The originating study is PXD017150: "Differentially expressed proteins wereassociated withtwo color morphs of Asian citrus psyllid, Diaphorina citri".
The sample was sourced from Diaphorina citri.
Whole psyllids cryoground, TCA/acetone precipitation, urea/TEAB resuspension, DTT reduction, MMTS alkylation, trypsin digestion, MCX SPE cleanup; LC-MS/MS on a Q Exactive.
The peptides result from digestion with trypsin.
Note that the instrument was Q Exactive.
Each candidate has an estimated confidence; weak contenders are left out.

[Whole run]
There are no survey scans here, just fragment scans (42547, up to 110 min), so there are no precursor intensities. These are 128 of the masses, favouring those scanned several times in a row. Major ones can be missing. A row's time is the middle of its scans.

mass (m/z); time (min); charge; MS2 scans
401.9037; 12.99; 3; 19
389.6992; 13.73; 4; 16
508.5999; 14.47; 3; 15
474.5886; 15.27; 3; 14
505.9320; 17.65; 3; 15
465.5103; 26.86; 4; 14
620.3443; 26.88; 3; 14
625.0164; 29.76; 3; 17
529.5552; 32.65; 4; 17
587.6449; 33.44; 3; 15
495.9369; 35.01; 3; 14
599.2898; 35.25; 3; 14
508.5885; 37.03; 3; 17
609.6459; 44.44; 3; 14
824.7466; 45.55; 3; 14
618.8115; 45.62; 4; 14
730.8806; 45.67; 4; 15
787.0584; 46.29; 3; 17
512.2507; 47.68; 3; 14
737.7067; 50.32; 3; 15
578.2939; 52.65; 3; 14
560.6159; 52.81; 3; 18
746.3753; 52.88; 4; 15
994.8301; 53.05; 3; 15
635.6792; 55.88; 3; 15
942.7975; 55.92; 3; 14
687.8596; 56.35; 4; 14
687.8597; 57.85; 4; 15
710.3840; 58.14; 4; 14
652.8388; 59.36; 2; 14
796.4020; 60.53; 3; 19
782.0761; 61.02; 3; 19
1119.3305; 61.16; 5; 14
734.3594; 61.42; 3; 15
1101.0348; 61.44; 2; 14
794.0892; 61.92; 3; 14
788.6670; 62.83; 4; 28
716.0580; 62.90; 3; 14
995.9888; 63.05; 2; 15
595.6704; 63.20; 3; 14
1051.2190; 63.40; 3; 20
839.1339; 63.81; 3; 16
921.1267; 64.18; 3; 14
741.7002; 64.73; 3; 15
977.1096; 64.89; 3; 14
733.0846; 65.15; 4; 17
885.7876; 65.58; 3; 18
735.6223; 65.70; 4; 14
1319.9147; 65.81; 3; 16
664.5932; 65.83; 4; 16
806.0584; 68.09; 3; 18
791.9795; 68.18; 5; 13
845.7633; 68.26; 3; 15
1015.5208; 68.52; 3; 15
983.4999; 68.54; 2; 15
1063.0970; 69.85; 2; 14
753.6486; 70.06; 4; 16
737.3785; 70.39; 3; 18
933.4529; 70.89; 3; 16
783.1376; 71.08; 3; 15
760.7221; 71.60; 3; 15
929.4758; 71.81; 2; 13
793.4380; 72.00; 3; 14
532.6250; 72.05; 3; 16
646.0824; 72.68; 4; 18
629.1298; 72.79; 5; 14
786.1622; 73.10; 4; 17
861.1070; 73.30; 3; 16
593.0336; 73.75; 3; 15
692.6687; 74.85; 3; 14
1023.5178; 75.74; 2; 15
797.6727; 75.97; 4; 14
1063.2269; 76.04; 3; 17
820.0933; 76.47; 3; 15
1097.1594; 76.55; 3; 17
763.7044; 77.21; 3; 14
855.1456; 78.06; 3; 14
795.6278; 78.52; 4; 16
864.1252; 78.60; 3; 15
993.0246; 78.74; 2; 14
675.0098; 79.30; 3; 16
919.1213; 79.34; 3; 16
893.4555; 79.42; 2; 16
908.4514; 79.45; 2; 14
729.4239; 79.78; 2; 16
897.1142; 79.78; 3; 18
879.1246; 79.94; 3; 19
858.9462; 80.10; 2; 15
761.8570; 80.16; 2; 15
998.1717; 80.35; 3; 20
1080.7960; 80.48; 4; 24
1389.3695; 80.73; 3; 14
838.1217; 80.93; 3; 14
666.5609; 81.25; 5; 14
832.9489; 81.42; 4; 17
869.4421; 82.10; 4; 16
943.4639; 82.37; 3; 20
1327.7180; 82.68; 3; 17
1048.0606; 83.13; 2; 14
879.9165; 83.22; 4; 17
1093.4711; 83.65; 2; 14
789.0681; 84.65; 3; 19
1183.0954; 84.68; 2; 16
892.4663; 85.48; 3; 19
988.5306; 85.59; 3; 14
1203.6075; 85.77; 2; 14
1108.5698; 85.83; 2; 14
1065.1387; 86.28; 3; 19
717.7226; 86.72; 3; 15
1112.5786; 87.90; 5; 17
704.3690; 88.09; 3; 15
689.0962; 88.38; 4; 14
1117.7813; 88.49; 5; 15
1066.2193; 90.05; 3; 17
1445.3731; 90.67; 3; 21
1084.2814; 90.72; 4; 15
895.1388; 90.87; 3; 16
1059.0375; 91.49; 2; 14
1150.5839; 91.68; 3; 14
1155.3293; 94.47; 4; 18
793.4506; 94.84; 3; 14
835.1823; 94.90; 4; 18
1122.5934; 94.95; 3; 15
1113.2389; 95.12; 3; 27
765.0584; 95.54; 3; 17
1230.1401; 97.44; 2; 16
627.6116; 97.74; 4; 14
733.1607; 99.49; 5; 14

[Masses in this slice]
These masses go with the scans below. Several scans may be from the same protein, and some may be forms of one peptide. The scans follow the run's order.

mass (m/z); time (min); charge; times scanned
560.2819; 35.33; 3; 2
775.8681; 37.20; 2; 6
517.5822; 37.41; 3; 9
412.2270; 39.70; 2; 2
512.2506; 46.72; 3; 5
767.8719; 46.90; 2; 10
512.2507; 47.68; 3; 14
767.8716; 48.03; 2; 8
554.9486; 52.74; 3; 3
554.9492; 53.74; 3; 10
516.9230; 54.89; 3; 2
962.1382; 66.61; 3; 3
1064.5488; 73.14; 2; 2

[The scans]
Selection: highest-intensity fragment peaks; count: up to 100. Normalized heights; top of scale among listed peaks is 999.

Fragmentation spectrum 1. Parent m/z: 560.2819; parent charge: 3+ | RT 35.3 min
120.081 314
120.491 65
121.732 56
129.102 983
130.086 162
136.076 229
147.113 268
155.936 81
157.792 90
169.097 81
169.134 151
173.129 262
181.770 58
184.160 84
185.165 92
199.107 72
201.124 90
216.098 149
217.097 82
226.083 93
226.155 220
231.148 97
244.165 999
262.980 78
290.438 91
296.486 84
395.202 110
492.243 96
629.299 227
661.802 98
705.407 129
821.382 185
Ions assigned:
147.113 → y1
244.165 → y2
492.243 → b4
629.299 → b5
661.802 → b11(2+)
129.102 → y1-H2O
130.086 → y1-NH3
226.155 → y2-H2O
120.081 → immonium F
Ranking:
1. KFSEHVNEM[Oxidation]FGLPK: 0.90
From: Uncharacterized protein LOC108252078 (LOC108252078, A0A1S4E8J2)

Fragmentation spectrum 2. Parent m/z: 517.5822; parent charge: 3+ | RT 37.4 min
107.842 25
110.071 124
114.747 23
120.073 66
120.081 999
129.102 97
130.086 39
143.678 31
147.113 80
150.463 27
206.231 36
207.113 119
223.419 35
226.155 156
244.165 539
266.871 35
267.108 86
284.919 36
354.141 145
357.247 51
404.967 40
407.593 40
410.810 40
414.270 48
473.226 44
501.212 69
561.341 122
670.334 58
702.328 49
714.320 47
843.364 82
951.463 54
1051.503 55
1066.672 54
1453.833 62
Compared with scan 1, the neutral mass is about 128.10 Da lighter. Recurring here: that scan's y1 and y2. Moved by the same mass: scan 1's b5 to 501.212 (b4 here).
Ions assigned:
147.113 → y1
244.165 → y2
357.247 → y3
414.270 → y4
561.341 → y5
951.463 → y8
702.328 → y12(2+)
501.212 → b4
714.320 → b6
843.364 → b7
129.102 → y1-H2O
130.086 → y1-NH3
226.155 → y2-H2O
670.334 → y12-CH4SO(2+)
207.113 → a2
267.108 → int EH
354.141 → int SEH
110.071 → immonium H
120.081 → immonium F
Ranking:
1. FSEHVNEM[Oxidation]FGLPK: 0.99
From: Uncharacterized protein LOC108252078 (LOC108252078, A0A1S4E8J2)

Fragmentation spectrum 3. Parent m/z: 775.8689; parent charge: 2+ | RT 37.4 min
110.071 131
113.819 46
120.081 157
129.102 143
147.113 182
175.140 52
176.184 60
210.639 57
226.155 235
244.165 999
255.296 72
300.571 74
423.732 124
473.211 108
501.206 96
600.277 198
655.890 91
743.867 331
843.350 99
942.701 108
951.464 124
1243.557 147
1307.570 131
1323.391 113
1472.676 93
The same neutral mass as scan 2, at another charge and at about the same time. Recurring here: scan 2's b4, y1, y2 and y8.
Ions assigned:
147.113 → y1
244.165 → y2
951.464 → y8
501.206 → b4
600.277 → b5
1307.570 → b11
129.102 → y1-H2O
226.155 → y2-H2O
473.211 → a4
743.867 → precursor-CH4SO(2+)
110.071 → immonium H
120.081 → immonium F
Ranking:
1. FSEHVNEM[Oxidation]FGLPK: 0.90
From: Uncharacterized protein LOC108252078 (LOC108252078, A0A1S4E8J2)

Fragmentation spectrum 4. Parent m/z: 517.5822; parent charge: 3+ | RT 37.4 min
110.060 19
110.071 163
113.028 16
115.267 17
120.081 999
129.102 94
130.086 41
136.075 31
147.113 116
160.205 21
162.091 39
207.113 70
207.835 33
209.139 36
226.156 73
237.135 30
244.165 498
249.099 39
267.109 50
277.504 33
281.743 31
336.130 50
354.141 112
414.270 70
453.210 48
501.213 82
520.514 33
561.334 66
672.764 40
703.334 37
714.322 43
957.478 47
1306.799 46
The same precursor as scan 2 and at about the same time. Recurring here: scan 2's b4, b6, y1, y2, y4 and y5.
Ions assigned:
147.113 → y1
244.165 → y2
414.270 → y4
561.334 → y5
501.213 → b4
714.322 → b6
129.102 → y1-H2O
130.086 → y1-NH3
226.156 → y2-H2O
207.113 → a2
209.139 → int HV-CO
237.135 → int HV
249.099 → int EH-H2O
267.109 → int EH
336.130 → int SEH-H2O
354.141 → int SEH
453.210 → int SEHV
110.071 → immonium H
120.081 → immonium F
Ranking:
1. FSEHVNEM[Oxidation]FGLPK: 0.99
From: Uncharacterized protein LOC108252078 (LOC108252078, A0A1S4E8J2)

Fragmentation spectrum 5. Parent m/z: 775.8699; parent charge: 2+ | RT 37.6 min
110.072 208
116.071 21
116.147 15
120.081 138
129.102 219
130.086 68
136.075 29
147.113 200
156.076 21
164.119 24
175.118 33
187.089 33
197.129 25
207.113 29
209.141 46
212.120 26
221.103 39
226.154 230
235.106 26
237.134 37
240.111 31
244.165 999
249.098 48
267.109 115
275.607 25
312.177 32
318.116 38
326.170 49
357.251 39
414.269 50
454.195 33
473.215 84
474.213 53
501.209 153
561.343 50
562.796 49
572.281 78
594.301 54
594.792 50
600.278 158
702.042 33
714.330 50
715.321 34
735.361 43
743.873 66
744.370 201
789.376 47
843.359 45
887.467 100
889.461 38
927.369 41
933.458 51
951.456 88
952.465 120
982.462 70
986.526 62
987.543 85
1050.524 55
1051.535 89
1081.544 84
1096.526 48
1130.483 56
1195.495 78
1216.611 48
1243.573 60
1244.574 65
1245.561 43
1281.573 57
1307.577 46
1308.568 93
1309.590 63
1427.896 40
The same neutral mass as scan 2, in a different charge state and at about the same time. Shared peaks include that scan's b6, b7, y1, y2, y3, y4, y5 and y8.
Ions assigned:
147.113 → y1
244.165 → y2
357.251 → y3
414.269 → y4
561.343 → y5
951.456 → y8
1050.524 → y9
594.301 → y10(2+)
235.106 → b2
501.209 → b4
600.278 → b5
714.330 → b6
843.359 → b7
1307.577 → b11
129.102 → y1-H2O
130.086 → y1-NH3
226.154 → y2-H2O
887.467 → y8-CH4SO
933.458 → y8-H2O
986.526 → y9-CH4SO
1130.483 → b10-CH4SO
1243.573 → b11-CH4SO
207.113 → a2
473.215 → a4
572.281 → a5
743.873 → precursor-CH4SO(2+)
209.141 → int HV-CO
237.134 → int HV
249.098 → int EH-H2O
267.109 → int EH
110.072 → immonium H
120.081 → immonium F
1244.574 → b11-CH4SO 13C
Ranking:
1. FSEHVNEM[Oxidation]FGLPK: 0.99
From: Uncharacterized protein LOC108252078 (LOC108252078, A0A1S4E8J2)

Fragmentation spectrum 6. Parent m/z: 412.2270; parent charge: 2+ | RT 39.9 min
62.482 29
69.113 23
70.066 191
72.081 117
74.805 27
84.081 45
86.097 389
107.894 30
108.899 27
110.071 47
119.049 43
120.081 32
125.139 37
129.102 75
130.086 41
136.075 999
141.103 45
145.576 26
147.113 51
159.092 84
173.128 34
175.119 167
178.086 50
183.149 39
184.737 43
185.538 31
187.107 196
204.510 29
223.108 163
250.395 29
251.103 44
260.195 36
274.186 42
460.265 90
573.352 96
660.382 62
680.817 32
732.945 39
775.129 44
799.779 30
Ions assigned: nothing assigned
Ranking: unidentified

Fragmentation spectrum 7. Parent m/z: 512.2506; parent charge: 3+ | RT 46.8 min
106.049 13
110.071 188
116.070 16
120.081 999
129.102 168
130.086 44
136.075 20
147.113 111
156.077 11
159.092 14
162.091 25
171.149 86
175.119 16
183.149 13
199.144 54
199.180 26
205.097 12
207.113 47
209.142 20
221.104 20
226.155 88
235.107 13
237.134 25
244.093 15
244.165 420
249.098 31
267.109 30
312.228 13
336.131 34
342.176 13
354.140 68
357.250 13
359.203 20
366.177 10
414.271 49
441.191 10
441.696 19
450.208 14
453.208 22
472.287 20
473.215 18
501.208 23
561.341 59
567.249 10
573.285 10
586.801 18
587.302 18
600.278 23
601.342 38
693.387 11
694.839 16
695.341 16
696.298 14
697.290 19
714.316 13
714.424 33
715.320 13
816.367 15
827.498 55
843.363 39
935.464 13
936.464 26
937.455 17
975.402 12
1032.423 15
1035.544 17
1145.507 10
Relative to scan 3, the neutral mass is about 15.99 Da lighter. Shared peaks include scan 3's b4, b5, y1 and y2. Shifted by that mass: that scan's y8 to 935.464.
Ions assigned:
147.113 → y1
244.165 → y2
357.250 → y3
414.271 → y4
561.341 → y5
935.464 → y8
235.107 → b2
501.208 → b4
600.278 → b5
714.316 → b6
843.363 → b7
129.102 → y1-H2O
130.086 → y1-NH3
226.155 → y2-H2O
697.290 → b6-NH3
207.113 → a2
473.215 → a4
205.097 → int FG
237.134 → int HV
244.093 → int NE
249.098 → int EH-H2O
267.109 → int EH
336.131 → int SEH-H2O
354.140 → int SEH
366.177 → int EHV
453.208 → int SEHV
110.071 → immonium H
120.081 → immonium F
Ranking:
1. FSEHVNEMFGLPK: 0.99
From: Uncharacterized protein LOC108252078 (LOC108252078, A0A1S4E8J2)

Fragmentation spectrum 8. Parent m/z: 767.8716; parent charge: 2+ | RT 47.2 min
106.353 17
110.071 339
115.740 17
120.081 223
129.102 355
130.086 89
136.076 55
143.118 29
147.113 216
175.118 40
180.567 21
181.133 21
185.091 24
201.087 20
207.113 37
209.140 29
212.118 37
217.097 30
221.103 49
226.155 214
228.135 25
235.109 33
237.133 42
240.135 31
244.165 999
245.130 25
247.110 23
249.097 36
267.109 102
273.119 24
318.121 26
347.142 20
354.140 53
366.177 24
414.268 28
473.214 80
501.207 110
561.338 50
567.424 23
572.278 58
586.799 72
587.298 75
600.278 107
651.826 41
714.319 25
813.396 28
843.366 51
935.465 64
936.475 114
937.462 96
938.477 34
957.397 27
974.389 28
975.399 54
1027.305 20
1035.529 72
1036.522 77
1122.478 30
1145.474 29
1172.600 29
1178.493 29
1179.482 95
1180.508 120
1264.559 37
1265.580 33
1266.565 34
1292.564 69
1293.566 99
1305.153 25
The same neutral mass as scan 7, at another charge and at about the same time. Shared peaks include that scan's b5, b6, b7, y1, y2, y4, y5 and y8.
Ions assigned:
147.113 → y1
244.165 → y2
414.268 → y4
561.338 → y5
935.465 → y8
235.109 → b2
501.207 → b4
600.278 → b5
714.319 → b6
843.366 → b7
1178.493 → b10
129.102 → y1-H2O
130.086 → y1-NH3
226.155 → y2-H2O
217.097 → b2-H2O
207.113 → a2
473.214 → a4
572.278 → a5
209.140 → int HV-CO
237.133 → int HV
249.097 → int EH-H2O
267.109 → int EH
354.140 → int SEH
366.177 → int EHV
110.071 → immonium H
120.081 → immonium F
Ranking:
1. FSEHVNEMFGLPK: 0.99
From: Uncharacterized protein LOC108252078 (LOC108252078, A0A1S4E8J2)

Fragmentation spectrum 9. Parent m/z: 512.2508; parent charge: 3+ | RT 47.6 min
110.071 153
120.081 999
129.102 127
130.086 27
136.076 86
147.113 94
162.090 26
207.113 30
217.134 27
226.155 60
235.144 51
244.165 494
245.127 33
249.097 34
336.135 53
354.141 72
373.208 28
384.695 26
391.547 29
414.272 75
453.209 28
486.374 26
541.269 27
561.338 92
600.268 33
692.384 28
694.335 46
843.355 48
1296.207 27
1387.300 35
Same precursor as scan 7. The peaks in common include scan 7's b5, b7, y1, y2, y4 and y5.
Ions assigned:
147.113 → y1
244.165 → y2
414.272 → y4
561.338 → y5
692.384 → y6
694.335 → y12(2+)
600.268 → b5
843.355 → b7
129.102 → y1-H2O
130.086 → y1-NH3
226.155 → y2-H2O
207.113 → a2
336.135 → int MFG
354.141 → int SEH
453.209 → int SEHV
110.071 → immonium H
120.081 → immonium F
Ranking:
1. FSEHVNEMFGLPK: 0.99
From: Uncharacterized protein LOC108252078 (LOC108252078, A0A1S4E8J2)

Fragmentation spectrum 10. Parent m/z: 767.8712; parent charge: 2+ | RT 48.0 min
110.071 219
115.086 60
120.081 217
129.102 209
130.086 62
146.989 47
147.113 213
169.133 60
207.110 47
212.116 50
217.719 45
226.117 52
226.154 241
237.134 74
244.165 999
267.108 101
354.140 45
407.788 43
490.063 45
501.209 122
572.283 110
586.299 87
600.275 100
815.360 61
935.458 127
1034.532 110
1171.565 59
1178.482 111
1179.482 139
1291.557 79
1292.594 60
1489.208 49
The same precursor as scan 8. The peaks in common include scan 8's b4, b5, b10, y1, y2 and y8.
Ions assigned:
147.113 → y1
244.165 → y2
935.458 → y8
1034.532 → y9
586.299 → y10(2+)
501.209 → b4
600.275 → b5
1178.482 → b10
1291.557 → b11
129.102 → y1-H2O
130.086 → y1-NH3
226.154 → y2-H2O
207.110 → a2
572.283 → a5
237.134 → int HV
267.108 → int EH
354.140 → int SEH
110.071 → immonium H
120.081 → immonium F
1179.482 → b10 13C
Ranking:
1. FSEHVNEMFGLPK: 0.99
From: Uncharacterized protein LOC108252078 (LOC108252078, A0A1S4E8J2)

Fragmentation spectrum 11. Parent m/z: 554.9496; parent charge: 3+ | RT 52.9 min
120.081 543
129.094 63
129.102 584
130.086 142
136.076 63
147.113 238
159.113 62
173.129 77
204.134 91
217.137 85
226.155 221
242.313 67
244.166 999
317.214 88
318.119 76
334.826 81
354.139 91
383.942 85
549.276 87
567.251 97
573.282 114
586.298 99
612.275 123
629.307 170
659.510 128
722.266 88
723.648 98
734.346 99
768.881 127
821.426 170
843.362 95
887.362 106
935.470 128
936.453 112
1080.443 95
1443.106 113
Against scan 1, this peptide measures about 16.00 Da lighter. The peaks in common include scan 1's b5, y1 and y2.
Ions assigned:
147.113 → y1
244.166 → y2
821.426 → y7
935.470 → y8
586.298 → y10(2+)
629.307 → b5
129.102 → y1-H2O
130.086 → y1-NH3
226.155 → y2-H2O
612.275 → b5-NH3
549.276 → precursor-NH3(3+)
354.139 → int SEH
120.081 → immonium F
Ranking:
1. KFSEHVNEMFGLPK: 0.90
From: Uncharacterized protein LOC108252078 (LOC108252078, A0A1S4E8J2)

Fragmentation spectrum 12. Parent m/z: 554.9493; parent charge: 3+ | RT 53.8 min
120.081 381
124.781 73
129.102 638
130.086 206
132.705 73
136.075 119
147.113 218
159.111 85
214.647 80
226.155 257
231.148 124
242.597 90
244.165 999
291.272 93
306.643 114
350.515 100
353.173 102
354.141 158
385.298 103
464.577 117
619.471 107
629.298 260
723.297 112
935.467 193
The same precursor as scan 11. Shared peaks include scan 11's b5, y1, y2 and y8.
Ions assigned:
147.113 → y1
244.165 → y2
935.467 → y8
629.298 → b5
129.102 → y1-H2O
130.086 → y1-NH3
226.155 → y2-H2O
306.643 → b5-NH3(2+)
354.141 → int SEH
120.081 → immonium F
Ranking:
1. KFSEHVNEMFGLPK: 0.90
From: Uncharacterized protein LOC108252078 (LOC108252078, A0A1S4E8J2)

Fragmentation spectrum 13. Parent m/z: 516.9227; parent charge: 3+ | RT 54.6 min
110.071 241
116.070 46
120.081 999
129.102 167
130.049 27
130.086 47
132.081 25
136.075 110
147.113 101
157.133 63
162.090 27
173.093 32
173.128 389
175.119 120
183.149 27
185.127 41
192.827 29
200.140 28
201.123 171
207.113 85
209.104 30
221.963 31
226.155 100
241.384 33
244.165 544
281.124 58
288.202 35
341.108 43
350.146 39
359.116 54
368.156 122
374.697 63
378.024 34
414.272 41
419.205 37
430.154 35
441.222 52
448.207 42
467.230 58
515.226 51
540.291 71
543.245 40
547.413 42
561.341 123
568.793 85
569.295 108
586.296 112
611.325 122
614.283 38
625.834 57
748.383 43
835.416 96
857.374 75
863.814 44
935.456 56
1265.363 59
Against scan 9, this peptide measures about 14.02 Da heavier. The peaks in common include scan 9's y1, y2, y4 and y5. Shifted by that mass: that scan's b5 to 614.283, b7 to 857.374.
Ions assigned:
147.113 → y1
244.165 → y2
414.272 → y4
561.341 → y5
935.456 → y8
586.296 → y10(2+)
515.226 → b4
614.283 → b5
857.374 → b7
129.102 → y1-H2O
130.086 → y1-NH3
226.155 → y2-H2O
207.113 → a2
281.124 → int E[Methyl]H
350.146 → int SE[Methyl]H-H2O
368.156 → int SE[Methyl]H
110.071 → immonium H
120.081 → immonium F
Ranking:
1. FSE[Methyl]HVNEMFGLPK: 0.85
2. other: 0.15
From: Uncharacterized protein LOC108252078 (LOC108252078, A0A1S4E8J2)

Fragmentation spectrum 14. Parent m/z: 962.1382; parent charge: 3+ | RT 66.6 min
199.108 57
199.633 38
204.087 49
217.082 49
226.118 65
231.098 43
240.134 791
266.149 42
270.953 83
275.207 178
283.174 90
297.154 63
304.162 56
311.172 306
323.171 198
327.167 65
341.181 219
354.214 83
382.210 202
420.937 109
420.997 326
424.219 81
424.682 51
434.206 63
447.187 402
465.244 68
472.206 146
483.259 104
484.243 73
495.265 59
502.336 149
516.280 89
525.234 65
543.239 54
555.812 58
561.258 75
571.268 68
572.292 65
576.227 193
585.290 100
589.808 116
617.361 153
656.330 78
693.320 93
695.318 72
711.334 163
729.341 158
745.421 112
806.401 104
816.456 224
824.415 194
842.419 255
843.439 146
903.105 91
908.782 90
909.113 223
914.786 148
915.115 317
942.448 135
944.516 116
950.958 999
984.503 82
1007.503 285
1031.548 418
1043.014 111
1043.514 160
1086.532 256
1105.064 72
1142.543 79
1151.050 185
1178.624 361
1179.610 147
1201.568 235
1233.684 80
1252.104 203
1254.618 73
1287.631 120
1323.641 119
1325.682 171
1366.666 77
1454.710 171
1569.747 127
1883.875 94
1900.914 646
Ions assigned:
275.207 → y2
502.336 → y4
617.361 → y5
745.421 → y6
816.456 → y7
944.516 → y8
1031.548 → y9
516.280 → y9(2+)
1178.624 → y10
589.808 → y10(2+)
1325.682 → y11
1454.710 → y12
1569.747 → y13
1900.914 → y16
950.958 → y16(2+)
1007.503 → y17(2+)
1043.014 → y18(2+)
1086.532 → y19(2+)
1151.050 → y20(2+)
1201.568 → y21(2+)
1252.104 → y22(2+)
1287.631 → y23(2+)
914.786 → y25(3+)
240.134 → b3
311.172 → b4
382.210 → b5
483.259 → b6
984.503 → b11
1883.875 → y16-NH3
942.448 → y16-NH3(2+)
1142.543 → y20-NH3(2+)
465.244 → b6-H2O
283.174 → a4
354.214 → a5
217.082 → int ES
231.098 → int TE
341.181 → int PAAT
434.206 → int FSQA
447.187 → int PSFD
571.268 → int PAATTE
576.227 → int PSFDE
915.115 → y25(3+) 13C
1043.514 → y18(2+) 13C
Ranking:
1. AAPAATTESALPSFDEFFSQAQDNIKK: 0.99
From: Uncharacterized protein LOC108252078 (LOC108252078, A0A1S4E8J2)

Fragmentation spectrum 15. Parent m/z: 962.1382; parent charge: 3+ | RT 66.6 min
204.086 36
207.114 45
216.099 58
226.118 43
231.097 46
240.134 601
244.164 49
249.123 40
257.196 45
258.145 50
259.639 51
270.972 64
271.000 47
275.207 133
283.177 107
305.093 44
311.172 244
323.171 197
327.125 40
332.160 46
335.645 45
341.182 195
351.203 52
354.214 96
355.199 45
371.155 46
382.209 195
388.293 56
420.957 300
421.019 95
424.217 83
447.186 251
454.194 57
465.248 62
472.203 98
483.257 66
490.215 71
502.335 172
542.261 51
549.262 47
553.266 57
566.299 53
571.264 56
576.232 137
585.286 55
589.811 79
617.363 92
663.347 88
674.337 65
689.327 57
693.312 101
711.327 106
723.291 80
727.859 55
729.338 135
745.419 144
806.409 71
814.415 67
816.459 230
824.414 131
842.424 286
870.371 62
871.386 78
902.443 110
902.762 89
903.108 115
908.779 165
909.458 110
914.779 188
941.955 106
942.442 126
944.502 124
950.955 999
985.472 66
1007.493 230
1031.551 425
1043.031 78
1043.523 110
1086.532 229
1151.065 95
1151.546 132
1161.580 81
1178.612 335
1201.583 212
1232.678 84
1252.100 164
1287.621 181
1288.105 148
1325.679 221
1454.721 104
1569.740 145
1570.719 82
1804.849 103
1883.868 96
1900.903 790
The same precursor as scan 14 and at about the same time. The peaks in common include that scan's y17(2+), y18(2+), y19(2+), y20(2+), y21(2+), y22(2+), y23(2+) and y25(3+).
Ions assigned:
275.207 → y2
388.293 → y3
502.335 → y4
617.363 → y5
745.419 → y6
816.459 → y7
944.502 → y8
1031.551 → y9
1178.612 → y10
589.811 → y10(2+)
1325.679 → y11
663.347 → y11(2+)
1454.721 → y12
727.859 → y12(2+)
1569.740 → y13
902.443 → y15(2+)
1900.903 → y16
950.955 → y16(2+)
1007.493 → y17(2+)
1043.031 → y18(2+)
1086.532 → y19(2+)
1151.065 → y20(2+)
1201.583 → y21(2+)
1252.100 → y22(2+)
1287.621 → y23(2+)
914.779 → y25(3+)
240.134 → b3
311.172 → b4
382.209 → b5
483.257 → b6
257.196 → y2-H2O
1161.580 → y10-NH3
1883.868 → y16-NH3
941.955 → y16-H2O(2+)
942.442 → y16-NH3(2+)
465.248 → b6-H2O
566.299 → b7-H2O
283.177 → a4
354.214 → a5
216.099 → int SQ
231.097 → int TE
332.160 → int PSF
341.182 → int PAAT
447.186 → int PSFD
576.232 → int PSFDE
1043.523 → y18(2+) 13C
Ranking:
1. AAPAATTESALPSFDEFFSQAQDNIKK: 0.99
From: Uncharacterized protein LOC108252078 (LOC108252078, A0A1S4E8J2)

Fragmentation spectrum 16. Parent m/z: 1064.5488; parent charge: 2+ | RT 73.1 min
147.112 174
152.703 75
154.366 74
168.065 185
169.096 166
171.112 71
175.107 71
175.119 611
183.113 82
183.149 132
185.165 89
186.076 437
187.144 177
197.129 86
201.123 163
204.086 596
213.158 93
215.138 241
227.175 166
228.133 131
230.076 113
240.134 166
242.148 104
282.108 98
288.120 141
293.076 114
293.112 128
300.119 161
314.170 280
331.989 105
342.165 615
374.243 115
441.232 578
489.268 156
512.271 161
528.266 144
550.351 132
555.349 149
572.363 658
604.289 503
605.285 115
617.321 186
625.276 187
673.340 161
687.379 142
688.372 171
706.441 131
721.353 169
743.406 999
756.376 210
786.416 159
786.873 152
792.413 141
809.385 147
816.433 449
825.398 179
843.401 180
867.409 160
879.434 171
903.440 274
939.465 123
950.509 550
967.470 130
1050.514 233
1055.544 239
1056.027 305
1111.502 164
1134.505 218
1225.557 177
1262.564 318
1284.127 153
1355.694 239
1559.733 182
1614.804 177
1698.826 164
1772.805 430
Ions assigned:
175.119 → y1
572.363 → y4
816.433 → y6
743.406 → y12(2+)
950.509 → y16(2+)
342.165 → b3
441.232 → b4
528.266 → b5
756.376 → b7
843.401 → b8
1355.694 → y11-NH3
625.276 → b6-H2O
825.398 → b8-H2O
314.170 → a3
1055.544 → precursor-H2O(2+)
1056.027 → precursor-NH3(2+)
183.113 → int IS-H2O
185.165 → int IV-CO
201.123 → int IS
213.158 → int IV
227.175 → int II
242.148 → int IQ
Ranking:
1. [Acetyl]-ADIVSDISIIQDEDQLRR: 0.99
From: Uncharacterized protein LOC103505283 (LOC103505283, A0A1S3CU39)

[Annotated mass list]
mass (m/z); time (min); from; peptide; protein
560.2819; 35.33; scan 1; KFSEHVNEM[Oxidation]FGLPK; Uncharacterized protein LOC108252078 (A0A1S4E8J2)
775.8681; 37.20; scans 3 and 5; FSEHVNEM[Oxidation]FGLPK; Uncharacterized protein LOC108252078 (A0A1S4E8J2)
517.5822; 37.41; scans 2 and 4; FSEHVNEM[Oxidation]FGLPK; Uncharacterized protein LOC108252078 (A0A1S4E8J2)
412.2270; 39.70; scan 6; no label; -
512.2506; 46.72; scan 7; FSEHVNEMFGLPK; Uncharacterized protein LOC108252078 (A0A1S4E8J2)
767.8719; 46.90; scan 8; FSEHVNEMFGLPK; Uncharacterized protein LOC108252078 (A0A1S4E8J2)
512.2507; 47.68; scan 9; FSEHVNEMFGLPK; Uncharacterized protein LOC108252078 (A0A1S4E8J2)
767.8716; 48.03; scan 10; FSEHVNEMFGLPK; Uncharacterized protein LOC108252078 (A0A1S4E8J2)
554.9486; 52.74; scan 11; KFSEHVNEMFGLPK; Uncharacterized protein LOC108252078 (A0A1S4E8J2)
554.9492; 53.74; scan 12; KFSEHVNEMFGLPK; Uncharacterized protein LOC108252078 (A0A1S4E8J2)
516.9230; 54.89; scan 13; FSE[Methyl]HVNEMFGLPK; Uncharacterized protein LOC108252078 (A0A1S4E8J2)
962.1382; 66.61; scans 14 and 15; AAPAATTESALPSFDEFFSQAQDNIKK; Uncharacterized protein LOC108252078 (A0A1S4E8J2)
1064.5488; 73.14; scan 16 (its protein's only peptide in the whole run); [Acetyl]-ADIVSDISIIQDEDQLRR; Uncharacterized protein LOC103505283 (A0A1S3CU39) (rests on one peptide)

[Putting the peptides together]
- Scans 1, 2, 3, 4, 5, 7, 8, 9, 10, 11, 12, 13, 14 and 15: 3 peptides of Uncharacterized protein LOC108252078 (LOC108252078, A0A1S4E8J2). These scans cover residues 26-65 of its 103 residues.